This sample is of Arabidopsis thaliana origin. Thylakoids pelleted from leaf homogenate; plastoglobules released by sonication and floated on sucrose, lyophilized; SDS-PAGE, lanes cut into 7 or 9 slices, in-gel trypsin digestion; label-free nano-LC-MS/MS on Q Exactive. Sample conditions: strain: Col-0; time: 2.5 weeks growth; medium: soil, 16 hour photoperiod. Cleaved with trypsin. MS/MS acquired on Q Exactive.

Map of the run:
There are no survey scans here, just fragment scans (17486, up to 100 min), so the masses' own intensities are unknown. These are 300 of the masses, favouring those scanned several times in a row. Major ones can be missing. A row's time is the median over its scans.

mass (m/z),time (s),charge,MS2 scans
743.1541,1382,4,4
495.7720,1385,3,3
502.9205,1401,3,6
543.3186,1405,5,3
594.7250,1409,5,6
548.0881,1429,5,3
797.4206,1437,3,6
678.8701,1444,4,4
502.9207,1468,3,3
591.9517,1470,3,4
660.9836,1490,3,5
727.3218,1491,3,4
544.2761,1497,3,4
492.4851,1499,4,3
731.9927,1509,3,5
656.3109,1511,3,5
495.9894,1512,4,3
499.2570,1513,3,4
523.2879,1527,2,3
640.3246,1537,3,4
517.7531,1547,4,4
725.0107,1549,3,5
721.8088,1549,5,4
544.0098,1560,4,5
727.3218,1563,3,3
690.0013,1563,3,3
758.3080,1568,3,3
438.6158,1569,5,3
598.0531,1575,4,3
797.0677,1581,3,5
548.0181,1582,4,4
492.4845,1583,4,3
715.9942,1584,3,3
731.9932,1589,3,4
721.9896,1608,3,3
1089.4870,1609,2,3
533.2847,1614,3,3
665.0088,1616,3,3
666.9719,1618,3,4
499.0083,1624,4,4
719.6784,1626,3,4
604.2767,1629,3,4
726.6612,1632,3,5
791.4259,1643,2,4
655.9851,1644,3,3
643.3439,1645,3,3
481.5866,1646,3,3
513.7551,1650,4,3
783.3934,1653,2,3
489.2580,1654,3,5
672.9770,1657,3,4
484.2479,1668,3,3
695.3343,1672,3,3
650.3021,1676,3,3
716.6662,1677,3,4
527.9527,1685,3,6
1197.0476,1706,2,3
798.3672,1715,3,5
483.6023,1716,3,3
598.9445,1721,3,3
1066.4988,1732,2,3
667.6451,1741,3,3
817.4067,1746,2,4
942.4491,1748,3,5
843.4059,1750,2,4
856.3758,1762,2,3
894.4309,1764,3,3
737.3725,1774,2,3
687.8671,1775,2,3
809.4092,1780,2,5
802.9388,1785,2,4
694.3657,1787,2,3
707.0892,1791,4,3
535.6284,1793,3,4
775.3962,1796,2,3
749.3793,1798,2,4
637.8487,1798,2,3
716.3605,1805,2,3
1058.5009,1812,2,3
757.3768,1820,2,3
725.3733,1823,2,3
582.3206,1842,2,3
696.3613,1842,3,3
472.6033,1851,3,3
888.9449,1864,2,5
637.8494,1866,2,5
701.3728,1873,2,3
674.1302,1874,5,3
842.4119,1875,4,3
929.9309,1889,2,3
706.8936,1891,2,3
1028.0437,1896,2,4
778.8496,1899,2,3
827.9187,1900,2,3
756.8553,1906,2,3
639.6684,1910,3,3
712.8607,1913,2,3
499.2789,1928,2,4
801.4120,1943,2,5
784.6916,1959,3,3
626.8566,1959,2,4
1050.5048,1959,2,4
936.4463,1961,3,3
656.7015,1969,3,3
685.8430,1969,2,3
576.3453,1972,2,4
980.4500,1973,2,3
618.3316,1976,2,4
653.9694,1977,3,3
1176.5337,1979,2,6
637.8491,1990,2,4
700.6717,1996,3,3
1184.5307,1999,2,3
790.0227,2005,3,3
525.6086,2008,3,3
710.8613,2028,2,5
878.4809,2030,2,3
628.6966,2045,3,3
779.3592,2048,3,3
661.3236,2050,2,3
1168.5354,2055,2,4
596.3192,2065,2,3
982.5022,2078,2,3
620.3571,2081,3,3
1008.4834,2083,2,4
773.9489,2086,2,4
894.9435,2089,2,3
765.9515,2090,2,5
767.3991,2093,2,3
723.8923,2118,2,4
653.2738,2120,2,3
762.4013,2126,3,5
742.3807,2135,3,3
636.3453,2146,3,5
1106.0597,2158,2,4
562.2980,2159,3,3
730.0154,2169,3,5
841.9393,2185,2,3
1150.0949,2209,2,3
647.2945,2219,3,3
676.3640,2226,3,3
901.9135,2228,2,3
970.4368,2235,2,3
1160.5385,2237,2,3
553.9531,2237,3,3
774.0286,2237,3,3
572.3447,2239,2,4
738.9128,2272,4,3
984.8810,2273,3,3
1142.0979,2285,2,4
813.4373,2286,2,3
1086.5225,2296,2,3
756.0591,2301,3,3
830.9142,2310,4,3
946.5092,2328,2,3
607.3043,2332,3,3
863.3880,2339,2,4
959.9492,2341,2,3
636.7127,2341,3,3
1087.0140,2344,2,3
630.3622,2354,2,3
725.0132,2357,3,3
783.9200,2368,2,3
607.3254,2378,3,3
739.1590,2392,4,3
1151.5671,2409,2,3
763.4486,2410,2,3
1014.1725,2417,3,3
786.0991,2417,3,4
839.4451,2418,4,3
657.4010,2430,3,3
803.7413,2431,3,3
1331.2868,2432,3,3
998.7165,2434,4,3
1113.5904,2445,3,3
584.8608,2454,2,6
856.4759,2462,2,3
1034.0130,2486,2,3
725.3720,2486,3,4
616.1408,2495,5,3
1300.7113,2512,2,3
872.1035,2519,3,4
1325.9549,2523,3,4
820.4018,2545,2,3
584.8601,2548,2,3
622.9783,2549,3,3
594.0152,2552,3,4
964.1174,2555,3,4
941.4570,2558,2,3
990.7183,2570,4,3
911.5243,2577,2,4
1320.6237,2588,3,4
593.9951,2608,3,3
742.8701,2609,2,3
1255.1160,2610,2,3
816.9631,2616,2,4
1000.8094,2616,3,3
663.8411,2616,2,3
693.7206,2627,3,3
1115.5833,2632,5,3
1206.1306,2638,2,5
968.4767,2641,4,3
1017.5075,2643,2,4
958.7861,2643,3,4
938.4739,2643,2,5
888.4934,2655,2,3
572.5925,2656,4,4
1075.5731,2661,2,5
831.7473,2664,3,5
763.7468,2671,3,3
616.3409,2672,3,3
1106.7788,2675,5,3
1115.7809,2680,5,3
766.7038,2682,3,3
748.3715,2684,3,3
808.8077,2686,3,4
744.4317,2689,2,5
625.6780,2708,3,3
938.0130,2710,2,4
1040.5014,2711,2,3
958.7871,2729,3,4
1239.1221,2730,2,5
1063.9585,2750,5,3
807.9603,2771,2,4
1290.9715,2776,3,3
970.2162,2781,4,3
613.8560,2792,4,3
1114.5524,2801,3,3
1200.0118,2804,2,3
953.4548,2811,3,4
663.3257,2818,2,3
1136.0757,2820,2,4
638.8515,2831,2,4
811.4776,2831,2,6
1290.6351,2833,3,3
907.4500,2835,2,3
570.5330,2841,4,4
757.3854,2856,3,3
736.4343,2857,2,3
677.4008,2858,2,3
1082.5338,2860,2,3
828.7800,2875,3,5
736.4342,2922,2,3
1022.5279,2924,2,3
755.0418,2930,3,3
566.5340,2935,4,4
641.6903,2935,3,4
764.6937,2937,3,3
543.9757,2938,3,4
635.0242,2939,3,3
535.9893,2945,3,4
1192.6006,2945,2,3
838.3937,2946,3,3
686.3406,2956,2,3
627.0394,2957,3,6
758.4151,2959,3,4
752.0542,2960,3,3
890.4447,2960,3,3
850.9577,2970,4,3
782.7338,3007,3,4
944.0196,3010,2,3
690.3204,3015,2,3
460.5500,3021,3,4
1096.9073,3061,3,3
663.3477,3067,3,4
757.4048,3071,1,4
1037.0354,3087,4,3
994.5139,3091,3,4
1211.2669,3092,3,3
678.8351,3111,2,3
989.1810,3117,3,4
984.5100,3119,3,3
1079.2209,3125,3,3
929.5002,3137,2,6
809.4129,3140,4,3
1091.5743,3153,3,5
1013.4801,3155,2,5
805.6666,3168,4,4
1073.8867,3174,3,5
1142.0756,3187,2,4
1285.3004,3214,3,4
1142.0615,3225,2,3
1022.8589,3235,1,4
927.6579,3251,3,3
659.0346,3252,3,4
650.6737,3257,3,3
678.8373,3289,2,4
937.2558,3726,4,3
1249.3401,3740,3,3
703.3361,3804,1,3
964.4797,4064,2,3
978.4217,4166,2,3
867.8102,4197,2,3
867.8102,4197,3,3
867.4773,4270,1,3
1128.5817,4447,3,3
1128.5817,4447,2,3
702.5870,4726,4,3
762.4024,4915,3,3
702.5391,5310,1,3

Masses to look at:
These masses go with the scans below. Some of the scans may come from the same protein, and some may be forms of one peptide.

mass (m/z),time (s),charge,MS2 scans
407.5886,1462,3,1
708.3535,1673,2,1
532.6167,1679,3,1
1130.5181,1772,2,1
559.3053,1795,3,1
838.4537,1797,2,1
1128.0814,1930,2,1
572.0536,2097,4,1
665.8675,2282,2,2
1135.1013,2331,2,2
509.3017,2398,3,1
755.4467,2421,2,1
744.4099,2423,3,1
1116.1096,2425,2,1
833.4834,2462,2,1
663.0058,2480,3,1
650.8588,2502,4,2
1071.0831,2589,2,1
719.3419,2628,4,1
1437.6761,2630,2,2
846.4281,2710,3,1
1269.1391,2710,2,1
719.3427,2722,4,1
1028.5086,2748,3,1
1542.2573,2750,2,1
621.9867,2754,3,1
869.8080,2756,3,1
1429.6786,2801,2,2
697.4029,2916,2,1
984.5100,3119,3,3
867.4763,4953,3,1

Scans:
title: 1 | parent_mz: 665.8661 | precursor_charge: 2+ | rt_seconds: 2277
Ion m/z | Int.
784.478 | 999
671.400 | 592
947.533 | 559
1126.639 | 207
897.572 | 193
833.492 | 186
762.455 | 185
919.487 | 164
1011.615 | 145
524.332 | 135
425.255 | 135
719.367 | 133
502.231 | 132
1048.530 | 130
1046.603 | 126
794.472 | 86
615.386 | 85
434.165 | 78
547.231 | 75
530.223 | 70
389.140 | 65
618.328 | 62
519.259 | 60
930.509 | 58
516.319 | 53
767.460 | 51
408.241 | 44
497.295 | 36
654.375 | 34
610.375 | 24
Hits: {"GFDNIIFVHIR": "probable, 90%"}
Source protein: Probable plastid-lipid-associated protein 12, chloroplastic (PAP12, Q8LAP6)
Explained peaks: y3 +HIR at 425.255, y4 +V at 524.332, y5 +F at 671.400, y6 +I at 784.478, y7 +I at 897.572, y8 +N at 1011.615, y9 +D at 1126.639, b4 at 434.165, y3-NH3 at 408.241, y5-NH3 at 654.375, y6-NH3 at 767.460, b5-NH3 at 530.223

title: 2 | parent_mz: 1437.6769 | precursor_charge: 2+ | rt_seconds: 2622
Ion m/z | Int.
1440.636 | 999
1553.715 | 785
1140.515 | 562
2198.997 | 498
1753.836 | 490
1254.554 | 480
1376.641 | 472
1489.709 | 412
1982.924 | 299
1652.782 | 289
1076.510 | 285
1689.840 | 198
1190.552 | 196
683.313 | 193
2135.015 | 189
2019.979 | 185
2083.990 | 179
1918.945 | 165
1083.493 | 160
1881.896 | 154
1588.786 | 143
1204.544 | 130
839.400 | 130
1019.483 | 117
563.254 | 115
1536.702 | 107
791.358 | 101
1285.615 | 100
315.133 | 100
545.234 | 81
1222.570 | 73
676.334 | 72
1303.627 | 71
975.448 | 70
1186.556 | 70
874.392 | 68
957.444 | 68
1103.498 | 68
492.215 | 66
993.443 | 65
Hits: {"TFNEALDTTQTVIWNGPM[Oxidation]GVFEMEK": "secure, 99%"}
Source protein: Phosphoglycerate kinase 1, chloroplastic (PGK1, Q9LD57)
Explained peaks: y5 at 683.313, y7 +GV at 839.400, y9 +PM[Oxidation] at 1083.493, y10 +G at 1140.515, y11 +N at 1254.554, y12 +W at 1440.636, y13 +I at 1553.715, y14 +V at 1652.782, y15 +T at 1753.836, y16 +Q at 1881.896, y17 +T at 1982.924, y18 +T at 2083.990, y19 +D at 2198.997, b4 at 492.215, b5 +A at 563.254, b6 +L at 676.334, b7 +D at 791.358, b9 +TT at 993.443, b11 +QT at 1222.570, y10-CH4SO at 1076.510, y11-CH4SO at 1190.552, y12-CH4SO at 1376.641, y13-NH3 at 1536.702, y14-CH4SO at 1588.786, y15-CH4SO at 1689.840, y17-CH4SO at 1918.945, y19-CH4SO at 2135.015, b5-H2O at 545.234, b8-H2O at 874.392, b9-H2O at 975.448, b10-H2O at 1103.498, b11-H2O at 1204.544, b12-H2O at 1303.627, NEA internal at 315.133

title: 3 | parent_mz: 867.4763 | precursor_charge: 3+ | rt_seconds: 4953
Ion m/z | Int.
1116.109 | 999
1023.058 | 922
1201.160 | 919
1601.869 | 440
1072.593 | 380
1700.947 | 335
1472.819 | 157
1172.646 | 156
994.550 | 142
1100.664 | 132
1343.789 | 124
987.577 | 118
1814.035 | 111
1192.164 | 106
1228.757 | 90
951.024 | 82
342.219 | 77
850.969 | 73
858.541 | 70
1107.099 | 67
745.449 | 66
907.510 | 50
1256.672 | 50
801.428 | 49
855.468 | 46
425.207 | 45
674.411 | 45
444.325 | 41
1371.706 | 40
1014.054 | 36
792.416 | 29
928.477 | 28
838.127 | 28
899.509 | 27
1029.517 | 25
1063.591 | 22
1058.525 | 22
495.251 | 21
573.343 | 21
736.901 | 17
Hits: {"AQGLSVGSSLVEEDKLELATELLAK": "secure, 99%"}
Source protein: Phosphoglycerate kinase 1, chloroplastic (PGK1, Q9LD57)
Explained peaks: y4 at 444.325, y6 +TE at 674.411, y7 +A at 745.449, y8 +L at 858.541, y9 +E at 987.577, y10 +L at 1100.664, y11 +K at 1228.757, y12 +D at 1343.789, y13 +E at 1472.819, y13^2 at 736.901, y14 +E at 1601.869, y14^2 at 801.428, y15 +V at 1700.947, y15^2 at 850.969, y16 +L at 1814.035, y16^2 at 907.510, y17^2 +S at 951.024, y18^2 +S at 994.550, y19^2 +G at 1023.058, y20^2 +V at 1072.593, y21^2 +S at 1116.109, y22^2 +L at 1172.646, y23^2 +G at 1201.160, b18^2 at 928.477, y14-H2O^2 at 792.416, y19-H2O^2 at 1014.054, y20-H2O^2 at 1063.591, y21-H2O^2 at 1107.099, y23-H2O^2 at 1192.164, y24-NH3^2 at 1256.672

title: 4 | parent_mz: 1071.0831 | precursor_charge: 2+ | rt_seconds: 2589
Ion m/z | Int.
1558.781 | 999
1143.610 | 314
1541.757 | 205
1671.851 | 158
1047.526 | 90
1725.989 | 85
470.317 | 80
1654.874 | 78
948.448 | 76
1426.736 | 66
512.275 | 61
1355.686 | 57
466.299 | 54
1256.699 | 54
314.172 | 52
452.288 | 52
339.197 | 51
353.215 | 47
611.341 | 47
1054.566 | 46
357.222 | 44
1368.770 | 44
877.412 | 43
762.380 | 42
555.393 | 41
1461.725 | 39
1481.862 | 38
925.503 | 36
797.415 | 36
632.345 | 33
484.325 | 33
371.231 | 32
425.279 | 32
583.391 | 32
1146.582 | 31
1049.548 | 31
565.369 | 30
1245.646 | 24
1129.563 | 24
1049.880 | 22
Hits: {"GVSLLLPTDVVVADKFAPDAN": "secure, 99%"}
Source protein: Phosphoglycerate kinase 1, chloroplastic (PGK1, Q9LD57)
Explained peaks: y7 at 762.380, y8 +D at 877.412, y9 +A at 948.448, y10 +V at 1047.526, y11 +V at 1146.582, y12 +V at 1245.646, y14 +TD at 1461.725, y15 +P at 1558.781, y16 +L at 1671.851, b6 at 583.391, b17 at 1725.989, y11-NH3 at 1129.563, y15-NH3 at 1541.757, b5-H2O at 452.288, b6-H2O at 565.369, a6 at 555.393, DVV internal at 314.172, LLPT internal at 425.279, PTDVV internal at 512.275, PTDVVV internal at 611.341

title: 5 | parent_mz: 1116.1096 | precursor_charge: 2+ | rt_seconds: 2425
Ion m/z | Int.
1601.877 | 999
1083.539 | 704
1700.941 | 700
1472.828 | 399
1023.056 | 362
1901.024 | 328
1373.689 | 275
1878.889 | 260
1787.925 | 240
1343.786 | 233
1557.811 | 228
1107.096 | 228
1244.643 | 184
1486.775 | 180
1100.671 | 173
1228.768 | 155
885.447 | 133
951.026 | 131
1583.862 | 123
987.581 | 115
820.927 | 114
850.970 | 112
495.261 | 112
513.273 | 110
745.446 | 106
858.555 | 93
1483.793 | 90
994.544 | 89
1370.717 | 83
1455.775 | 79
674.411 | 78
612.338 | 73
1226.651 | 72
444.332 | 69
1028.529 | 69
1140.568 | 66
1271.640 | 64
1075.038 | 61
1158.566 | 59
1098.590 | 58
Against scan 3, the neutral mass is about 369.20 Da lighter. Shared peaks include that scan's y12, y13, y14, y15, y15^2, y17^2, y18^2 and y19^2.
Hits: {"SVGSSLVEEDKLELATELLAK": "secure, 99%"}
Source protein: Phosphoglycerate kinase 1, chloroplastic (PGK1, Q9LD57)
Explained peaks: y6 at 674.411, y7 +A at 745.446, y9 +EL at 987.581, y10 +L at 1100.671, y11 +K at 1228.768, y12 +D at 1343.786, y13 +E at 1472.828, y14 +E at 1601.877, y15 +V at 1700.941, y15^2 at 850.970, y17 +SL at 1901.024, y17^2 at 951.026, y18^2 +S at 994.544, y19^2 +G at 1023.056, b12 at 1244.643, b13 +E at 1373.689, b14 +L at 1486.775, b15 +A at 1557.811, b17 +TE at 1787.925, y13-NH3 at 1455.775, y14-H2O at 1583.862, b6-H2O at 513.273, b7-H2O at 612.338, b12-H2O at 1226.651, b16-H2O^2 at 820.927, b17-H2O^2 at 885.447, p-H2O^2 at 1107.096

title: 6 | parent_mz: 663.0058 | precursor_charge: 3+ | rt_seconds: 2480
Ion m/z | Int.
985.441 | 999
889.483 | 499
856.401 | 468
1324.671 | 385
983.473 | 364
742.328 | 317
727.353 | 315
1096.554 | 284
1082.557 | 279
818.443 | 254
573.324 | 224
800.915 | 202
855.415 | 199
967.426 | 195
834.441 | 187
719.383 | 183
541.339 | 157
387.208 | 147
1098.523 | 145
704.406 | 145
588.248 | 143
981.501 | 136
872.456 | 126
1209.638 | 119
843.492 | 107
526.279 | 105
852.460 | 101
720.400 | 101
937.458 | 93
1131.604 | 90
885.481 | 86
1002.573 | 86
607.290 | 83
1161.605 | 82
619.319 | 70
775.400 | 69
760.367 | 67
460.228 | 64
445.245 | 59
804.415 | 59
Hits: {"KADLLYNAIEESNGFFR": "secure, 99%"}
Source protein: Phosphoserine aminotransferase 1, chloroplastic (PSAT1, Q96255)
Explained peaks: y4 at 526.279, y6 +SN at 727.353, y7 +E at 856.401, y8 +E at 985.441, y9 +I at 1098.523, b5 at 541.339, b6 +Y at 704.406, b7 +N at 818.443, b8 +A at 889.483, b8^2 at 445.245, b9 +I at 1002.573, b10 +E at 1131.604, y8-H2O at 967.426, b8-NH3 at 872.456

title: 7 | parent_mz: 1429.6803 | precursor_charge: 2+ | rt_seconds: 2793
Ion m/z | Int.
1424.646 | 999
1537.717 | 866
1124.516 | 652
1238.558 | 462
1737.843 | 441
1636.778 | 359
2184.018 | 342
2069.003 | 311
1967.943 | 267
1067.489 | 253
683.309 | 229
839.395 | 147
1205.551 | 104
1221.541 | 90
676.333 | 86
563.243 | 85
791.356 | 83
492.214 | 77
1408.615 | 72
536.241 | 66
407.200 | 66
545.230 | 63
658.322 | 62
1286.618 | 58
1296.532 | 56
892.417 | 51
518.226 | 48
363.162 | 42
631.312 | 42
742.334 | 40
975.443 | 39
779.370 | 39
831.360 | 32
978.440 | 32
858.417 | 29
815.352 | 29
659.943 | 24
Compared with scan 2, the neutral mass is about 15.99 Da lighter. The peaks in common include that scan's b4, b5, b6, b7, y5 and y7. Moved by the same mass: that scan's y9 to 1067.489, y10 to 1124.516, y11 to 1238.558, y12 to 1424.646, y13 to 1537.717.
Hits: {"TFNEALDTTQTVIWNGPMGVFEMEK": "secure, 99%"}
Source protein: Phosphoglycerate kinase 1, chloroplastic (PGK1, Q9LD57)
Explained peaks: y3 +MEK at 407.200, y4 +E at 536.241, y5 +F at 683.309, y7 +GV at 839.395, y9 +PM at 1067.489, y10 +G at 1124.516, y11 +N at 1238.558, y12 +W at 1424.646, y13 +I at 1537.717, y14 +V at 1636.778, y15 +T at 1737.843, b3 +TFN at 363.162, b4 +E at 492.214, b5 +A at 563.243, b6 +L at 676.333, b7 +D at 791.356, b8 +T at 892.417, y4-H2O at 518.226, y11-NH3 at 1221.541, b5-H2O at 545.230, b6-H2O at 658.322, b9-H2O at 975.443, b11-NH3 at 1205.551

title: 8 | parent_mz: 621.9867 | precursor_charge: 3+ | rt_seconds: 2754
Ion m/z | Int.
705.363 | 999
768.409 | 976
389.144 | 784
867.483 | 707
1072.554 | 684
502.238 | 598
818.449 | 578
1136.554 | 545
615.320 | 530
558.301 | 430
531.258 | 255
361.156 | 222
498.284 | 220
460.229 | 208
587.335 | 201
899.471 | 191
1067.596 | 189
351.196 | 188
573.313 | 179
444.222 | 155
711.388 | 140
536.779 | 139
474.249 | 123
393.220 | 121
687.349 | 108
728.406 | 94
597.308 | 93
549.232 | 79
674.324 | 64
Hits: {"C[Carbamidomethyl]DILLLGGGM[Oxidation]IFTFYK": "secure, 99%"}
Source protein: Phosphoglycerate kinase 1, chloroplastic (PGK1, Q9LD57) (or a close relative)
Explained peaks: y4 at 558.301, y5 +F at 705.363, y6 +I at 818.449, y10 at 1136.554, b4 at 502.238, b5 +L at 615.320, b6 +L at 728.406, b9 +GGG at 899.471, y5-H2O at 687.349, y9-H2O^2 at 531.258, y10-CH4SO at 1072.554, b5-H2O at 597.308, a3 at 361.156

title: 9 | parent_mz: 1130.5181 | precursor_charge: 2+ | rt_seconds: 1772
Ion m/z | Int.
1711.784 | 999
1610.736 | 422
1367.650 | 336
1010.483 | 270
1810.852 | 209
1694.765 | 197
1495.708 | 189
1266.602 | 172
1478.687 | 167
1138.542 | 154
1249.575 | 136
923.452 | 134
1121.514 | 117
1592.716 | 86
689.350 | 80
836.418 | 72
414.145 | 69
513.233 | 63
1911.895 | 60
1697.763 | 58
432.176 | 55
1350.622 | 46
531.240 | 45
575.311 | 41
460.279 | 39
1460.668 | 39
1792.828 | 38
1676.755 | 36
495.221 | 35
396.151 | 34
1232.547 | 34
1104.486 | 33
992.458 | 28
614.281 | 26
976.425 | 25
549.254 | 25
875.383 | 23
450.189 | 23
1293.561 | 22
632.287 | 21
Hits: {"SSSSTVTDQTQQSSFNDAELK": "secure, 99%"}
Source protein: Probable plastid-lipid-associated protein 12, chloroplastic (PAP12, Q8LAP6)
Explained peaks: y4 at 460.279, y5 +D at 575.311, y6 +N at 689.350, y7 +F at 836.418, y8 +S at 923.452, y9 +S at 1010.483, y10 +Q at 1138.542, y11 +Q at 1266.602, y12 +T at 1367.650, y13 +Q at 1495.708, y14 +D at 1610.736, y15 +T at 1711.784, y16 +V at 1810.852, y17 +T at 1911.895, b5 at 450.189, b6 +V at 549.254, y11-NH3 at 1249.575, y12-NH3 at 1350.622, y13-NH3 at 1478.687, y14-H2O at 1592.716, y15-NH3 at 1694.765, y16-H2O at 1792.828, b5-H2O at 432.176, b6-H2O at 531.240, b7-H2O at 632.287, b9-H2O at 875.383, b10-H2O at 976.425, b11-H2O at 1104.486, b12-H2O at 1232.547, p-H2O^2 at 1121.514

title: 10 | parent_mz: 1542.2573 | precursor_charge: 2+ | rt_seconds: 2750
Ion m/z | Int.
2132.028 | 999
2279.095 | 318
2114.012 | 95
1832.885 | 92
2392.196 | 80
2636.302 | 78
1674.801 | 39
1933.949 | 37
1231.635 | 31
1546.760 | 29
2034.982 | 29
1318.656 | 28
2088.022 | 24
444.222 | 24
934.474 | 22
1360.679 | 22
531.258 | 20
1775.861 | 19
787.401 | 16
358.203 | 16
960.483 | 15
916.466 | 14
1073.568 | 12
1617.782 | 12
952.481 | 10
Hits: {"TTSGTPFLFPTTGTGAWESALTNTLSPGDR": "secure, 99%"}
Source protein: Serine--glyoxylate aminotransferase (AGT1, Q56YA5)
Explained peaks: y4 at 444.222, y5 +S at 531.258, y9 at 960.483, y10 +L at 1073.568, y12 +SA at 1231.635, y13 +E at 1360.679, y14 +W at 1546.760, y15 +A at 1617.782, y16 +G at 1674.801, y17 +T at 1775.861, y18 +G at 1832.885, y19 +T at 1933.949, y20 +T at 2034.982, y21 +P at 2132.028, y22 +F at 2279.095, y23 +L at 2392.196, y25 +PF at 2636.302, y25^2 at 1318.656, b9 at 952.481, y21-H2O at 2114.012, b8-H2O at 787.401, b9-H2O at 934.474

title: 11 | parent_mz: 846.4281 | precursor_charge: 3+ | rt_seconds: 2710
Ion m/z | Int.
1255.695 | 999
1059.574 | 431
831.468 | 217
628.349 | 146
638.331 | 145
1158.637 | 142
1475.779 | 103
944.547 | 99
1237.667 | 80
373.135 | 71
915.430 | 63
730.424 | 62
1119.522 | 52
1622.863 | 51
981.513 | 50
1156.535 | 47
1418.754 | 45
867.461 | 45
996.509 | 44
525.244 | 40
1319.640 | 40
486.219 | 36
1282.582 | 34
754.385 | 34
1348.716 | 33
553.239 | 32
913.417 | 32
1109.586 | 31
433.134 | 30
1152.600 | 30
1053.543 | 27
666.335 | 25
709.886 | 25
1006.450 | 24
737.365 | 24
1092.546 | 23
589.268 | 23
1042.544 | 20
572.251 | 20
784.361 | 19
Hits: {"MDDAAIIGGAFGYPVDITNNIELK": "probable, 90%"}
Source protein: Probable plastid-lipid-associated protein 12, chloroplastic (PAP12, Q8LAP6)
Explained peaks: y7 at 831.468, y8 +I at 944.547, y9 +D at 1059.574, y10 +V at 1158.637, y11 +P at 1255.695, y11^2 at 628.349, y12 +Y at 1418.754, y12^2 at 709.886, y13 +G at 1475.779, y14 +F at 1622.863, b4 at 433.134, b10 at 915.430, b12 +FG at 1119.522, b13 +Y at 1282.582, y9-NH3 at 1042.544, y11-H2O at 1237.667, DDAA internal at 373.135

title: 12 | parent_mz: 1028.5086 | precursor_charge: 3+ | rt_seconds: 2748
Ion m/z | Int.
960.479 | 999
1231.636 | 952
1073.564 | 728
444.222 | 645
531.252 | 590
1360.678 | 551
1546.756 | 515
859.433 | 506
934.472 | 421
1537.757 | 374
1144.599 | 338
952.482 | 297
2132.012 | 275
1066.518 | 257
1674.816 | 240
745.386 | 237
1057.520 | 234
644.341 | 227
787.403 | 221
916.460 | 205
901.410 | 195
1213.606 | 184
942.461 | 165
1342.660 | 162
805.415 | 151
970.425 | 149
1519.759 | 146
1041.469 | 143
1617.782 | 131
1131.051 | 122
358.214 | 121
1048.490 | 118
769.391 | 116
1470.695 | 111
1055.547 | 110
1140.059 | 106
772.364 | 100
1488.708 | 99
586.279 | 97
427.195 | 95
The same neutral mass as scan 10, in a different charge state and at about the same time. The peaks in common include scan 10's y9, y10, y12, y13, y14, y15, y16 and y21.
Hits: {"TTSGTPFLFPTTGTGAWESALTNTLSPGDR": "secure, 99%"}
Source protein: Serine--glyoxylate aminotransferase (AGT1, Q56YA5)
Explained peaks: y4 at 444.222, y5 +S at 531.252, y6 +L at 644.341, y7 +T at 745.386, y8 +N at 859.433, y9 +T at 960.479, y10 +L at 1073.564, y11 +A at 1144.599, y12 +S at 1231.636, y13 +E at 1360.678, y14 +W at 1546.756, y15 +A at 1617.782, y16 +G at 1674.816, y21 at 2132.012, y21^2 at 1066.518, y22^2 +F at 1140.059, b8 at 805.415, b9 +F at 952.482, b16 at 1537.757, y4-NH3 at 427.195, y9-H2O at 942.461, y10-H2O at 1055.547, y12-H2O at 1213.606, y13-H2O at 1342.660, y21-H2O^2 at 1057.520, y22-H2O^2 at 1131.051, b8-H2O at 787.403, b9-H2O at 934.472, b16-H2O at 1519.759, PFL internal at 358.214

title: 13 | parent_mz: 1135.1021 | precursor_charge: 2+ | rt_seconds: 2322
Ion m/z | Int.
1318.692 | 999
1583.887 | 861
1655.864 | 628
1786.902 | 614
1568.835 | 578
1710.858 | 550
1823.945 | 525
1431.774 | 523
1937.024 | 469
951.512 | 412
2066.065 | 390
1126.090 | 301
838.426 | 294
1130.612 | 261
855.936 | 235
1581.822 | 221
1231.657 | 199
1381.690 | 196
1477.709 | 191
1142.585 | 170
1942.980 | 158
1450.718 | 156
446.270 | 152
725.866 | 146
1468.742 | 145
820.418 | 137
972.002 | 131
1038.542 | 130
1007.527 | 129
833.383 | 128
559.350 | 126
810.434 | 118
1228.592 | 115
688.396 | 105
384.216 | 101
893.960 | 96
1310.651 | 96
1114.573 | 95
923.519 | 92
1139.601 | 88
Hits: {"VGVAGVMSHISTGGGASLELLEGK": "secure, 99%"}
Source protein: Phosphoglycerate kinase 1, chloroplastic (PGK1, Q9LD57) (or a close relative)
Explained peaks: y5 at 559.350, y6 +E at 688.396, y12 at 1130.612, y13 +T at 1231.657, y14 +S at 1318.692, y15 +I at 1431.774, y16 +H at 1568.835, y17 +S at 1655.864, y18 +M at 1786.902, y18^2 at 893.960, y20 +GV at 1942.980, y20^2 at 972.002, y21^2 +A at 1007.527, b9 at 838.426, b10 +I at 951.512, b11 +S at 1038.542, b12 +T at 1139.601, b15 +GGG at 1310.651, b16 +A at 1381.690, b17 +S at 1468.742, b18 +L at 1581.822, b19 +E at 1710.858, b19^2 at 855.936, b20 +L at 1823.945, b21 +L at 1937.024, b22 +E at 2066.065, b9-H2O at 820.418, b17-H2O at 1450.718, b17-H2O^2 at 725.866, a9 at 810.434, a10 at 923.519, p-H2O^2 at 1126.090

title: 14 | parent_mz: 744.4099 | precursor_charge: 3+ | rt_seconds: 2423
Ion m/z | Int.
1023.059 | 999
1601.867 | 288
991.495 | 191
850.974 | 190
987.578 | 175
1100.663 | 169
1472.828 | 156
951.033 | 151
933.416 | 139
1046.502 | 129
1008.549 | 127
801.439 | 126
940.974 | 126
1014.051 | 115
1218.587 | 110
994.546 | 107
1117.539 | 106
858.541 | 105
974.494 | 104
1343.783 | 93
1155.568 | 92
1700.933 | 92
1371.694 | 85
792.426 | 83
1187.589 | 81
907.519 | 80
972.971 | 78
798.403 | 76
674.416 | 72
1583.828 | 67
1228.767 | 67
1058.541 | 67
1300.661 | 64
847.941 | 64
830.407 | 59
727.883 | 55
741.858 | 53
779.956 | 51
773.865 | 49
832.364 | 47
Same neutral mass as scan 5, in a different charge state and at about the same time. Shared peaks include that scan's y12, y13, y14, y15, y15^2, y17^2, y18^2 and y19^2.
Hits: {"SVGSSLVEEDKLELATELLAK": "secure, 99%"}
Source protein: Phosphoglycerate kinase 1, chloroplastic (PGK1, Q9LD57)
Explained peaks: y6 at 674.416, y8 +LA at 858.541, y9 +E at 987.578, y10 +L at 1100.663, y11 +K at 1228.767, y12 +D at 1343.783, y13 +E at 1472.828, y14 +E at 1601.867, y14^2 at 801.439, y15 +V at 1700.933, y15^2 at 850.974, y16^2 +L at 907.519, y17^2 +S at 951.033, y18^2 +S at 994.546, y19^2 +G at 1023.059, y14-H2O^2 at 792.426, y19-H2O^2 at 1014.051

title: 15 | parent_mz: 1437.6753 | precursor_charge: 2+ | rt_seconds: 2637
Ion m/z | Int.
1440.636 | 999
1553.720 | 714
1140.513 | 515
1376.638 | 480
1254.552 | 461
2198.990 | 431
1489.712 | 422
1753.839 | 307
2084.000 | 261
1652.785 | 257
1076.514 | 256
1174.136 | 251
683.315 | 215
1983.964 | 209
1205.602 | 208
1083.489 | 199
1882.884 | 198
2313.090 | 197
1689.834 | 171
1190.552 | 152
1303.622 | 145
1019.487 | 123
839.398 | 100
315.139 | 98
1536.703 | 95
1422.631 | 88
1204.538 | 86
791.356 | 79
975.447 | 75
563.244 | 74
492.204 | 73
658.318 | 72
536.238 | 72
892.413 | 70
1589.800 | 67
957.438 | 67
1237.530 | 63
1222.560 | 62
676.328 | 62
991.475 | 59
The same precursor as scan 2 and at about the same time. Shared peaks include that scan's y10, y11, y12, y13, y14, y15, y18 and y19.
Hits: {"TFNEALDTTQTVIWNGPM[Oxidation]GVFEMEK": "secure, 99%"}
Source protein: Phosphoglycerate kinase 1, chloroplastic (PGK1, Q9LD57)
Explained peaks: y4 at 536.238, y5 +F at 683.315, y7 +GV at 839.398, y9 +PM[Oxidation] at 1083.489, y10 +G at 1140.513, y11 +N at 1254.552, y12 +W at 1440.636, y13 +I at 1553.720, y14 +V at 1652.785, y15 +T at 1753.839, y18 +TTQ at 2084.000, y19 +D at 2198.990, b4 at 492.204, b5 +A at 563.244, b6 +L at 676.328, b7 +D at 791.356, b8 +T at 892.413, b11 +TQT at 1222.560, y9-CH4SO at 1019.487, y10-CH4SO at 1076.514, y11-CH4SO at 1190.552, y11-NH3 at 1237.530, y12-CH4SO at 1376.638, y12-H2O at 1422.631, y13-CH4SO at 1489.712, y13-NH3 at 1536.703, y15-CH4SO at 1689.834, b6-H2O at 658.318, b9-H2O at 975.447, b11-H2O at 1204.538, b12-H2O at 1303.622

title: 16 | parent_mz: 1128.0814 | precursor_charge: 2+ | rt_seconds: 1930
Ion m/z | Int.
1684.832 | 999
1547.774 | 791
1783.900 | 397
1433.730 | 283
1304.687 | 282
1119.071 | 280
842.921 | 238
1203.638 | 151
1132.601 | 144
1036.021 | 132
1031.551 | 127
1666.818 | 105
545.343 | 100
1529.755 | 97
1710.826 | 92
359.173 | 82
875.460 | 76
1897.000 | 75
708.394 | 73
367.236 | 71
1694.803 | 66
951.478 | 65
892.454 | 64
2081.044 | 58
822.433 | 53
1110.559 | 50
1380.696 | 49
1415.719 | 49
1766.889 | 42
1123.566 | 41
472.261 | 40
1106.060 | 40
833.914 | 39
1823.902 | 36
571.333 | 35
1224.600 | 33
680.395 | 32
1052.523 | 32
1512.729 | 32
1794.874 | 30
Hits: {"AIC[Propionamide]IVHNETATGVTNDISAVR": "probable, 90%"}
Source protein: Serine--glyoxylate aminotransferase (AGT1, Q56YA5)
Explained peaks: y5 at 545.343, y8 +TND at 875.460, y10 +GV at 1031.551, y11 +T at 1132.601, y12 +A at 1203.638, y13 +T at 1304.687, y14 +E at 1433.730, y15 +N at 1547.774, y16 +H at 1684.832, y16^2 at 842.921, y17 +V at 1783.900, y17^2 at 892.454, y18 +I at 1897.000, y19^2 +C[Propionamide] at 1036.021, b3 +AIC[Propionamide] at 359.173, b4 +I at 472.261, b5 +V at 571.333, b6 +H at 708.394, b7 +N at 822.433, b8 +E at 951.478, b9 +T at 1052.523, b10 +A at 1123.566, b11 +T at 1224.600, b13 +GV at 1380.696, b16 +TND at 1710.826, b17 +I at 1823.902, b20 +SAV at 2081.044, y14-H2O at 1415.719, y15-H2O at 1529.755, y16-H2O at 1666.818, y16-H2O^2 at 833.914, y17-NH3 at 1766.889, a6 at 680.395, p-H2O^2 at 1119.071

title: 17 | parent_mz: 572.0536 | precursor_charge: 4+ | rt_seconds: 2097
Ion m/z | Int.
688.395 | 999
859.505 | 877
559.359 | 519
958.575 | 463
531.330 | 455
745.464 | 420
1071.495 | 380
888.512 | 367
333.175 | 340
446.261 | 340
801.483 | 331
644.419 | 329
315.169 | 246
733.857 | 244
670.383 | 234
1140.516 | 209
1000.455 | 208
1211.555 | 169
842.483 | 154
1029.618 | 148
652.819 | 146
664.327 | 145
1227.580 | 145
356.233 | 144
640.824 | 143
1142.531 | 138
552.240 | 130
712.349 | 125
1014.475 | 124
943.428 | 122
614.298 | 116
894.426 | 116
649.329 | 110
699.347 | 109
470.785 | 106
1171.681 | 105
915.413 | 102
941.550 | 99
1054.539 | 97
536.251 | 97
Hits: {"VGVAGVM[Oxidation]SHISTGGGASLELLEGK": "probable, 90%"}
Source protein: Phosphoglycerate kinase 1, chloroplastic (PGK1, Q9LD57) (or a close relative)
Explained peaks: y3 +EGK at 333.175, y4 +L at 446.261, y6 +EL at 688.395, y7 +L at 801.483, y8 +S at 888.512, b11 at 1054.539, b16^2 at 699.347, y3-H2O at 315.169, y6-H2O at 670.383, b17-H2O^2 at 733.857

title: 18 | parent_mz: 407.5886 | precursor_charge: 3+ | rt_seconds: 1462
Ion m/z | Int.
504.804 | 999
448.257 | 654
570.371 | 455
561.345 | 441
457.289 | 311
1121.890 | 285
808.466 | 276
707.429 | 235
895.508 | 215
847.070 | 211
Hits: {"VILSTHLGRPK": "secure, 99%"}
Source protein: Phosphoglycerate kinase 1, chloroplastic (PGK1, Q9LD57) (or a close relative)
Explained peaks: y4 at 457.289, y5 +L at 570.371, y6 +H at 707.429, y7 +T at 808.466, y8 +S at 895.508, y8^2 at 448.257, y9^2 +L at 504.804, y10^2 +I at 561.345

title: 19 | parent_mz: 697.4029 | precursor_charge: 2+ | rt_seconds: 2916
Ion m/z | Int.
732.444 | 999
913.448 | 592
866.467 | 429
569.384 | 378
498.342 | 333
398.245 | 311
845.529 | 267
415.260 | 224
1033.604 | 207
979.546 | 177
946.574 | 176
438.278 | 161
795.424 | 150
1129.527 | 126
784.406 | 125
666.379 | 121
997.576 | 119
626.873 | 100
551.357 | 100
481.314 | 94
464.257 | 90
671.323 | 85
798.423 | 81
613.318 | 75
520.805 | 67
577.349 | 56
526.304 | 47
Hits: {"PGVIALDEAIPVTV": "probable, 90%"}
Source protein: Phosphoglycerate kinase 1, chloroplastic (PGK1, Q9LD57)
Explained peaks: y4 at 415.260, b5 at 438.278, b6 +L at 551.357, b7 +D at 666.379, b8 +E at 795.424, b9 +A at 866.467, b10 +I at 979.546

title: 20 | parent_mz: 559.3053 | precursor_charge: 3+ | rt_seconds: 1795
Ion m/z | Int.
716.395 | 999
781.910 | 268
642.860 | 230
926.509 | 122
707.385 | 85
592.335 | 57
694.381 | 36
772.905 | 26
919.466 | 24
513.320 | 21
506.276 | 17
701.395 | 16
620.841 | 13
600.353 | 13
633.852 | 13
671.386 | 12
Hits: {"LMFTTRPGTASPIQR": "secure, 99%"}
Source protein: Probable plastid-lipid-associated protein 12, chloroplastic (PAP12, Q8LAP6)
Explained peaks: y4 at 513.320, y5 +S at 600.353, y6 +A at 671.386, y9 +PGT at 926.509, y11^2 +TR at 592.335, y12^2 +T at 642.860, y13^2 +F at 716.395, y14^2 +M at 781.910, y12-H2O^2 at 633.852, y13-H2O^2 at 707.385, y14-H2O^2 at 772.905, FTTR internal at 506.276

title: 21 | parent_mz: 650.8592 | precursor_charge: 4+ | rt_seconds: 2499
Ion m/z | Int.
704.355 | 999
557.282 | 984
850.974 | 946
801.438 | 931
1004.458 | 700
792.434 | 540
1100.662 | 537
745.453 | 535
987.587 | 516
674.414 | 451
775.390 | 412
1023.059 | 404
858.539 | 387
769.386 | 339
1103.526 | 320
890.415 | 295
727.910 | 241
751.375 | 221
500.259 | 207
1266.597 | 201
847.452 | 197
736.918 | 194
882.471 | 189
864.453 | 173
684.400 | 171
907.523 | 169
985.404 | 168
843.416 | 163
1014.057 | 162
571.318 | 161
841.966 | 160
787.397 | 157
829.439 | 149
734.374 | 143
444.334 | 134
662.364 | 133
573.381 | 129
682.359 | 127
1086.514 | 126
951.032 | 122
The same neutral mass as scan 3, in a different charge state, but 41 min earlier. Recurring here: scan 3's y9, y10, y13^2, y14^2, y15^2, y16^2, y17^2 and y19^2.
Hits: {"AQGLSVGSSLVEEDKLELATELLAK": "probable, 90%"}
Source protein: Phosphoglycerate kinase 1, chloroplastic (PGK1, Q9LD57)
Explained peaks: y6 at 674.414, y7 +A at 745.453, y8 +L at 858.539, y9 +E at 987.587, y10 +L at 1100.662, y13^2 +EDK at 736.918, y14^2 +E at 801.438, y15^2 +V at 850.974, y16^2 +L at 907.523, y17^2 +S at 951.032, y19^2 +GS at 1023.059, b9 at 787.397, y13-H2O^2 at 727.910, y14-H2O^2 at 792.434, y15-H2O^2 at 841.966, y19-H2O^2 at 1014.057, b8-H2O at 682.359, b9-H2O at 769.386, b10-H2O at 882.471

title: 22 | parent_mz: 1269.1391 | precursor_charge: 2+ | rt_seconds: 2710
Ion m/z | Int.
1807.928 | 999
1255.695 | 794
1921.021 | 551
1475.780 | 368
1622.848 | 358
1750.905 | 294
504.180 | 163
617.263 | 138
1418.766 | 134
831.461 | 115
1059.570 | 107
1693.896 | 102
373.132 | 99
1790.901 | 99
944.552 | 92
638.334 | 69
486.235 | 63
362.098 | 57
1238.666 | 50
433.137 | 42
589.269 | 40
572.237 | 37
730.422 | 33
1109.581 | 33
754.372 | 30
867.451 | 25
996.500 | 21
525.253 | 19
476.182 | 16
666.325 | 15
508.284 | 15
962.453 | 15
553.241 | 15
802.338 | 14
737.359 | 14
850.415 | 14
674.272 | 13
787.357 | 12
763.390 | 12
Same neutral mass as scan 11, at another charge and at about the same time. The peaks in common include scan 11's b4, y7, y8, y9, y11, y12, y13 and y14.
Hits: {"MDDAAIIGGAFGYPVDITNNIELK": "secure, 99%"}
Source protein: Probable plastid-lipid-associated protein 12, chloroplastic (PAP12, Q8LAP6)
Explained peaks: y6 at 730.422, y7 +T at 831.461, y8 +I at 944.552, y9 +D at 1059.570, y11 +PV at 1255.695, y12 +Y at 1418.766, y13 +G at 1475.780, y14 +F at 1622.848, y15 +A at 1693.896, y16 +G at 1750.905, y17 +G at 1807.928, y18 +I at 1921.021, b3 +MDD at 362.098, b4 +A at 433.137, b5 +A at 504.180, b6 +I at 617.263, b8 +IG at 787.357, y11-NH3 at 1238.666, y16-NH3^2 at 867.451, y17-NH3 at 1790.901, a5 at 476.182, a6 at 589.269

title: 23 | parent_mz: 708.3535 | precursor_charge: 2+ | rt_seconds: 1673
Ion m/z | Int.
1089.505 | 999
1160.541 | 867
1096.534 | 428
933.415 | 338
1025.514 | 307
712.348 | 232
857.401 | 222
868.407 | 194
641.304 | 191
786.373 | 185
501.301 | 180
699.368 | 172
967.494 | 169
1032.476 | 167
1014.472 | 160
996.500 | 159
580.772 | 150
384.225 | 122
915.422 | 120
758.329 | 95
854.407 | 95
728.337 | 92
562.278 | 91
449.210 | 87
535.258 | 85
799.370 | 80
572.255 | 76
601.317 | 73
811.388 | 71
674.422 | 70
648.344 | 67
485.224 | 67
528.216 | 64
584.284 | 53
Relative to scan 13, this peptide measures about 853.50 Da lighter. Shifted by that mass, divided by the ion's charge: that scan's y18 to 933.415 (y10 here), y20 to 1089.505 (y12 here), y21^2 to 580.772 (y13^2 here).
Hits: {"VGVAGVM[Oxidation]SHISTGGGA": "probable, 90%"}
Source protein: Phosphoglycerate kinase 1, chloroplastic (PGK1, Q9LD57) (or a close relative)
Explained peaks: y7 at 562.278, y9 +SH at 786.373, y10 +M[Oxidation] at 933.415, y11 +V at 1032.476, y12 +G at 1089.505, y13 +A at 1160.541, y13^2 at 580.772, b5 at 384.225, b9 at 854.407, b10 +I at 967.494, y11-H2O at 1014.472, y13-CH4SO at 1096.534

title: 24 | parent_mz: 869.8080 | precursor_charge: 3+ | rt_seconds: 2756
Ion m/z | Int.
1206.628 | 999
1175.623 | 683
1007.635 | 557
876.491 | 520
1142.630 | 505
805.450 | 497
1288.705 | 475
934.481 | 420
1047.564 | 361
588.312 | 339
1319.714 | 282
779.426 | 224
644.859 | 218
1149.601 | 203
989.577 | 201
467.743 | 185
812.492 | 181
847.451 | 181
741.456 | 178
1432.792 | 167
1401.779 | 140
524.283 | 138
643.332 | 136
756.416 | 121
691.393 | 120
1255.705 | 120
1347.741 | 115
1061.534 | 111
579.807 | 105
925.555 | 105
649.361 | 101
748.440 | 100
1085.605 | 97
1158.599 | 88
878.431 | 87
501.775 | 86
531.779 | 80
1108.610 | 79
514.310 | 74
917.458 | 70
Hits: {"IGHLGNVNELQLLGC[Carbamidomethyl]LAGVEM[Oxidation]ILK": "secure, 99%"}
Source protein: Serine--glyoxylate aminotransferase (AGT1, Q56YA5)
Explained peaks: y5 at 649.361, y6 +V at 748.440, y7 +G at 805.450, y8 +A at 876.491, y9 +L at 989.577, y10 +C[Carbamidomethyl] at 1149.601, y11 +G at 1206.628, y12 +L at 1319.714, y13 +L at 1432.792, b7 at 691.393, b9 +NE at 934.481, b9^2 at 467.743, b10 +L at 1047.564, b10^2 at 524.283, b11 +Q at 1175.623, b11^2 at 588.312, b12 +L at 1288.705, b12^2 at 644.859, b13 +L at 1401.779, y7-CH4SO at 741.456, y8-CH4SO at 812.492, y10-CH4SO at 1085.605, y11-CH4SO at 1142.630, b9-NH3 at 917.458, b11-NH3 at 1158.599, b11-NH3^2 at 579.807

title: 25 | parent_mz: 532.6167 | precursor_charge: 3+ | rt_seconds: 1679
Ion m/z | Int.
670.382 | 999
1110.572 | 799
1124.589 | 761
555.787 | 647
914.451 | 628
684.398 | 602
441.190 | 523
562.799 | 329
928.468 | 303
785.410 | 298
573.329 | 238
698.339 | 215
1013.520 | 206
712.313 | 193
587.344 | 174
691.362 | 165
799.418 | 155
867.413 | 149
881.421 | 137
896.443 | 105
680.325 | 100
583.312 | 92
Hits: no reliable match

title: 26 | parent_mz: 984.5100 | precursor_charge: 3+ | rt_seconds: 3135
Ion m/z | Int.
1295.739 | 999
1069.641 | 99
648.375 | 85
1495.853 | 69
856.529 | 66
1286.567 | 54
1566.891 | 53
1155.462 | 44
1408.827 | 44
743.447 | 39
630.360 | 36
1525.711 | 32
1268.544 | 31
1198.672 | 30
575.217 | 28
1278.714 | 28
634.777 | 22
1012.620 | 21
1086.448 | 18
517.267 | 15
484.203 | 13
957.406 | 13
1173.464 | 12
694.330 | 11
Hits: {"ADDC[Carbamidomethyl]IGPEVESLVASLPEGGVLLLENVR": "secure, 99%"}
Source protein: Phosphoglycerate kinase 1, chloroplastic (PGK1, Q9LD57)
Explained peaks: y4 at 517.267, y5 +L at 630.360, y6 +L at 743.447, y7 +L at 856.529, y9 +GV at 1012.620, y10 +G at 1069.641, y11 +E at 1198.672, y12 +P at 1295.739, y12^2 at 648.375, y13 +L at 1408.827, y14 +S at 1495.853, y15 +A at 1566.891, b5 at 575.217, b9 at 957.406, b10 +E at 1086.448, b11 +S at 1173.464, b12 +L at 1286.567, y12-NH3 at 1278.714, b11-H2O at 1155.462, b12-H2O at 1268.544, b15-H2O at 1525.711

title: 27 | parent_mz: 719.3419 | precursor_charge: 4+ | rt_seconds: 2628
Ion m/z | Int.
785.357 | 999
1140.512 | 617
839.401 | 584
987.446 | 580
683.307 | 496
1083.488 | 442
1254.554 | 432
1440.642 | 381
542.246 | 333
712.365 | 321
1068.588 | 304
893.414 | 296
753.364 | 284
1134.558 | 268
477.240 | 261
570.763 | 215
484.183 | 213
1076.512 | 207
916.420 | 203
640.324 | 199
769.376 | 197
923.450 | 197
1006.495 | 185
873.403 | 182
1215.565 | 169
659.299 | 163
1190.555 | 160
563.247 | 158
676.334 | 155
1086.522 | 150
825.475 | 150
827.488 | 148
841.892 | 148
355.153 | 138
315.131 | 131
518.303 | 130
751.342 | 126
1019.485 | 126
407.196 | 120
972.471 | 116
The same neutral mass as scan 2, at another charge and at about the same time. The peaks in common include scan 2's b5, b6, y5, y7, y9, y10, y11 and y12.
Hits: {"TFNEALDTTQTVIWNGPM[Oxidation]GVFEMEK": "probable, 90%"}
Source protein: Phosphoglycerate kinase 1, chloroplastic (PGK1, Q9LD57)
Explained peaks: y3 +MEK at 407.196, y5 +FE at 683.307, y7 +GV at 839.401, y9 +PM[Oxidation] at 1083.488, y9^2 at 542.246, y10 +G at 1140.512, y10^2 at 570.763, y11 +N at 1254.554, y12 +W at 1440.642, b5 at 563.247, b6 +L at 676.334, y9-CH4SO at 1019.485, y10-CH4SO at 1076.512, y11-CH4SO at 1190.555, b6-NH3 at 659.299, NEA internal at 315.131

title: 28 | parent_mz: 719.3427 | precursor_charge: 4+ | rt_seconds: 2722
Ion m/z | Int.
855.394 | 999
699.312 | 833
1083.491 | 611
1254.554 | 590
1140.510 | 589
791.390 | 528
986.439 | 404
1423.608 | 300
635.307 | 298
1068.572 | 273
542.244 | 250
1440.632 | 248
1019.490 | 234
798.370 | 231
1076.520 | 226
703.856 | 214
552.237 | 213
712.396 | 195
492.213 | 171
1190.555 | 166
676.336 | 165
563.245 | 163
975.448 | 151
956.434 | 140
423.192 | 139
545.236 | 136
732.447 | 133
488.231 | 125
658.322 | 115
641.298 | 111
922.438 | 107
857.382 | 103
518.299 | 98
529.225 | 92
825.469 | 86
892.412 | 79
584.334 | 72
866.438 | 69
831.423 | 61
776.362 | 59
Same neutral mass as scan 2, in a different charge state, but 2 min later. A modification may sit on another residue here, which would move the fragments between the two sites. Shared peaks include scan 2's b4, b5, b6, y9, y10, y11 and y12.
Hits: {"TFNEALDTTQTVIWNGPMGVFEM[Oxidation]EK": "secure, 99%"}
Source protein: Phosphoglycerate kinase 1, chloroplastic (PGK1, Q9LD57)
Explained peaks: y3 +M[Oxidation]EK at 423.192, y4 +E at 552.237, y5 +F at 699.312, y6 +V at 798.370, y7 +G at 855.394, y8 +M at 986.439, y9 +P at 1083.491, y9^2 at 542.244, y10 +G at 1140.510, y11 +N at 1254.554, y12 +W at 1440.632, b4 at 492.213, b5 +A at 563.245, b6 +L at 676.336, b8 +DT at 892.412, y5-CH4SO at 635.307, y8-CH4SO at 922.438, y9-CH4SO at 1019.490, y10-CH4SO at 1076.520, y11-CH4SO at 1190.555, y12-NH3 at 1423.608, b5-H2O at 545.236, b6-H2O at 658.322, b9-H2O at 975.448

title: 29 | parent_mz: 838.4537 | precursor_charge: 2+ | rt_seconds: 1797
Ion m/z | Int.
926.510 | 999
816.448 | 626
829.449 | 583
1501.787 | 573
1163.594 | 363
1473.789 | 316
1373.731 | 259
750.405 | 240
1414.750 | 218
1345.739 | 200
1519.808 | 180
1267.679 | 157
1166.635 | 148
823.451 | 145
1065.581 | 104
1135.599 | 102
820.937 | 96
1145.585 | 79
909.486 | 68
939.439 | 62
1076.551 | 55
Hits: {"LMFTTRPGTASPIQR": "probable, 90%"}
Source protein: Probable plastid-lipid-associated protein 12, chloroplastic (PAP12, Q8LAP6)
Explained peaks: y8 at 829.449, y9 +P at 926.510, b6 at 750.405, b10 at 1076.551, b11 +S at 1163.594, b13 +PI at 1373.731, b14 +Q at 1501.787, y9-NH3 at 909.486, y10-NH3 at 1065.581, y11-NH3 at 1166.635, y12-NH3 at 1267.679, y13-NH3 at 1414.750, b11-H2O at 1145.585, a11 at 1135.599, a13 at 1345.739, a14 at 1473.789

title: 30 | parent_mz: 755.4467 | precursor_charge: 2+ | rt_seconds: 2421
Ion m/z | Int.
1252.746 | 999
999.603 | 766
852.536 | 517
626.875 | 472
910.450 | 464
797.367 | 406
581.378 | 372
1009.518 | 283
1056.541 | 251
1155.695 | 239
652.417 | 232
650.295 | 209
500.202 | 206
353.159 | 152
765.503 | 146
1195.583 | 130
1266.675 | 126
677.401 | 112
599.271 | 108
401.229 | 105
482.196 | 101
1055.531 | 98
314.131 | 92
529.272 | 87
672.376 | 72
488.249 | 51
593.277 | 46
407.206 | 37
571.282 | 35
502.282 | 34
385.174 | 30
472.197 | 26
Hits: {"GVTPK[Formyl]FSLAPLVPR": "probable, 90%"}
Source protein: Phosphoglycerate kinase 1, chloroplastic (PGK1, Q9LD57) (or a close relative)
Explained peaks: y5 at 581.378, y6 +A at 652.417, y7 +L at 765.503, y8 +S at 852.536, y9 +F at 999.603, y10 +K[Formyl] at 1155.695, y11 +P at 1252.746, y11^2 at 626.875, y12^2 +T at 677.401, PK[Formyl]FS internal at 488.249, PK[Formyl]FSLA internal at 672.376

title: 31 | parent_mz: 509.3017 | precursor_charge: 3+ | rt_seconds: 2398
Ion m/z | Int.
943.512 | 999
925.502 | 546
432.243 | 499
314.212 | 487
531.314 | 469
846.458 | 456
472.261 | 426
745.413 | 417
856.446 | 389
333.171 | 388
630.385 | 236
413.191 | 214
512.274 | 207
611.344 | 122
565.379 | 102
Compared with scan 4, this peptide measures about 615.27 Da lighter. Moved by the same mass: scan 4's y9 to 333.171 (y3 here), y11 to 531.314 (y5 here), y12 to 630.385 (y6 here), y14 to 846.458 (y8 here), y15 to 943.512 (y9 here).
Hits: {"GVSLLLPTDVVVADK": "secure, 99%"}
Source protein: Phosphoglycerate kinase 1, chloroplastic (PGK1, Q9LD57)
Explained peaks: y3 +ADK at 333.171, y4 +V at 432.243, y5 +V at 531.314, y6 +V at 630.385, y7 +D at 745.413, y8 +T at 846.458, y9 +P at 943.512, y9^2 at 472.261, y9-H2O at 925.502, b6-H2O at 565.379, PTDVV internal at 512.274, PTDVVV internal at 611.344

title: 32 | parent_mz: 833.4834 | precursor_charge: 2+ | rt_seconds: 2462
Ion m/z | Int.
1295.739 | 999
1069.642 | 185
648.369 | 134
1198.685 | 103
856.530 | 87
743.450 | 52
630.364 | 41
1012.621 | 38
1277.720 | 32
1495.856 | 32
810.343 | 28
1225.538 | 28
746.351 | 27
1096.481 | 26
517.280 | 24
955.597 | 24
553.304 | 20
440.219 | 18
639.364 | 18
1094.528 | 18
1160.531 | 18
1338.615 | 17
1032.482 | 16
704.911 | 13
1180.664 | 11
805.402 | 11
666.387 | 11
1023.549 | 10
Compared with scan 26, this peptide measures about 1285.56 Da lighter. Shared peaks include that scan's y6, y7, y9, y10, y11, y12, y12^2 and y14.
Hits: {"VASLPEGGVLLLENVR": "secure, 99%"}
Source protein: Phosphoglycerate kinase 1, chloroplastic (PGK1, Q9LD57) (or a close relative)
Explained peaks: y4 at 517.280, y5 +L at 630.364, y6 +L at 743.450, y7 +L at 856.530, y8 +V at 955.597, y9 +G at 1012.621, y10 +G at 1069.642, y11 +E at 1198.685, y12 +P at 1295.739, y12^2 at 648.369, y13^2 +L at 704.911, y14 +S at 1495.856, y11-H2O at 1180.664, y12-H2O at 1277.720, y12-H2O^2 at 639.364, PEGGV internal at 440.219, PEGGVL internal at 553.304

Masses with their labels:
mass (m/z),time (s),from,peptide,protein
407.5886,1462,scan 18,VILSTHLGRPK,PGK1 (or a close relative)
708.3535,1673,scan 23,VGVAGVM[Oxidation]SHISTGGGA,PGK1 (or a close relative)
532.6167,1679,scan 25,unlabelled,-
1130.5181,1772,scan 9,SSSSTVTDQTQQSSFNDAELK,PAP12
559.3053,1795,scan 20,LMFTTRPGTASPIQR,PAP12
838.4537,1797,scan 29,LMFTTRPGTASPIQR,PAP12
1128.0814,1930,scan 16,AIC[Propionamide]IVHNETATGVTNDISAVR,AGT1
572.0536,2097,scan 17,VGVAGVM[Oxidation]SHISTGGGASLELLEGK,PGK1 (or a close relative)
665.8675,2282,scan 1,GFDNIIFVHIR,PAP12
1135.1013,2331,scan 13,VGVAGVMSHISTGGGASLELLEGK,PGK1 (or a close relative)
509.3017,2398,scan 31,GVSLLLPTDVVVADK,PGK1
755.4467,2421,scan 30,GVTPK[Formyl]FSLAPLVPR,PGK1 (or a close relative)
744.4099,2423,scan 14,SVGSSLVEEDKLELATELLAK,PGK1
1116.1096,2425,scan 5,SVGSSLVEEDKLELATELLAK,PGK1
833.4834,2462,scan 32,VASLPEGGVLLLENVR,PGK1 (or a close relative)
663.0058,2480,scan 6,KADLLYNAIEESNGFFR,PSAT1
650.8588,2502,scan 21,AQGLSVGSSLVEEDKLELATELLAK,PGK1
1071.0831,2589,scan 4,GVSLLLPTDVVVADKFAPDAN,PGK1
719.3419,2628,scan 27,TFNEALDTTQTVIWNGPM[Oxidation]GVFEMEK,PGK1
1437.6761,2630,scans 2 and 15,TFNEALDTTQTVIWNGPM[Oxidation]GVFEMEK,PGK1
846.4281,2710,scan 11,MDDAAIIGGAFGYPVDITNNIELK,PAP12
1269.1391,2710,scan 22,MDDAAIIGGAFGYPVDITNNIELK,PAP12
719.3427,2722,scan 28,TFNEALDTTQTVIWNGPMGVFEM[Oxidation]EK,PGK1
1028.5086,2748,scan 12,TTSGTPFLFPTTGTGAWESALTNTLSPGDR,AGT1
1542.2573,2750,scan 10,TTSGTPFLFPTTGTGAWESALTNTLSPGDR,AGT1
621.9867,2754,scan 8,C[Carbamidomethyl]DILLLGGGM[Oxidation]IFTFYK,PGK1 (or a close relative)
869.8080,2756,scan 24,IGHLGNVNELQLLGC[Carbamidomethyl]LAGVEM[Oxidation]ILK,AGT1
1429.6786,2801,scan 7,TFNEALDTTQTVIWNGPMGVFEMEK,PGK1
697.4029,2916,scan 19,PGVIALDEAIPVTV,PGK1
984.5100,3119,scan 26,ADDC[Carbamidomethyl]IGPEVESLVASLPEGGVLLLENVR,PGK1
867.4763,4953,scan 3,AQGLSVGSSLVEEDKLELATELLAK,PGK1

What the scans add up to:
- Scans 1, 9, 11, 20, 22 and 29: 4 peptides of Probable plastid-lipid-associated protein 12, chloroplastic (PAP12, Q8LAP6). These scans cover residues 57-77, 128-142, 361-384 and 397-407 of its 409 residues.
- Scans 2, 3, 4, 5, 7, 8, 13, 14, 15, 17, 18, 19, 21, 23, 26, 27, 28, 30, 31 and 32: 13 peptides of Phosphoglycerate kinase 1, chloroplastic (PGK1, Q9LD57). These scans cover residues 134-158, 170-197, 292-332, 337-357, 382-406, 442-465 and 468-481 of its 481 residues. 6 of the peptides could also come from a close relative.
- Scans 10, 12, 16 and 24: 3 peptides of Serine--glyoxylate aminotransferase (AGT1, Q56YA5). These scans cover residues 57-86, 140-160 and 348-371 of its 401 residues.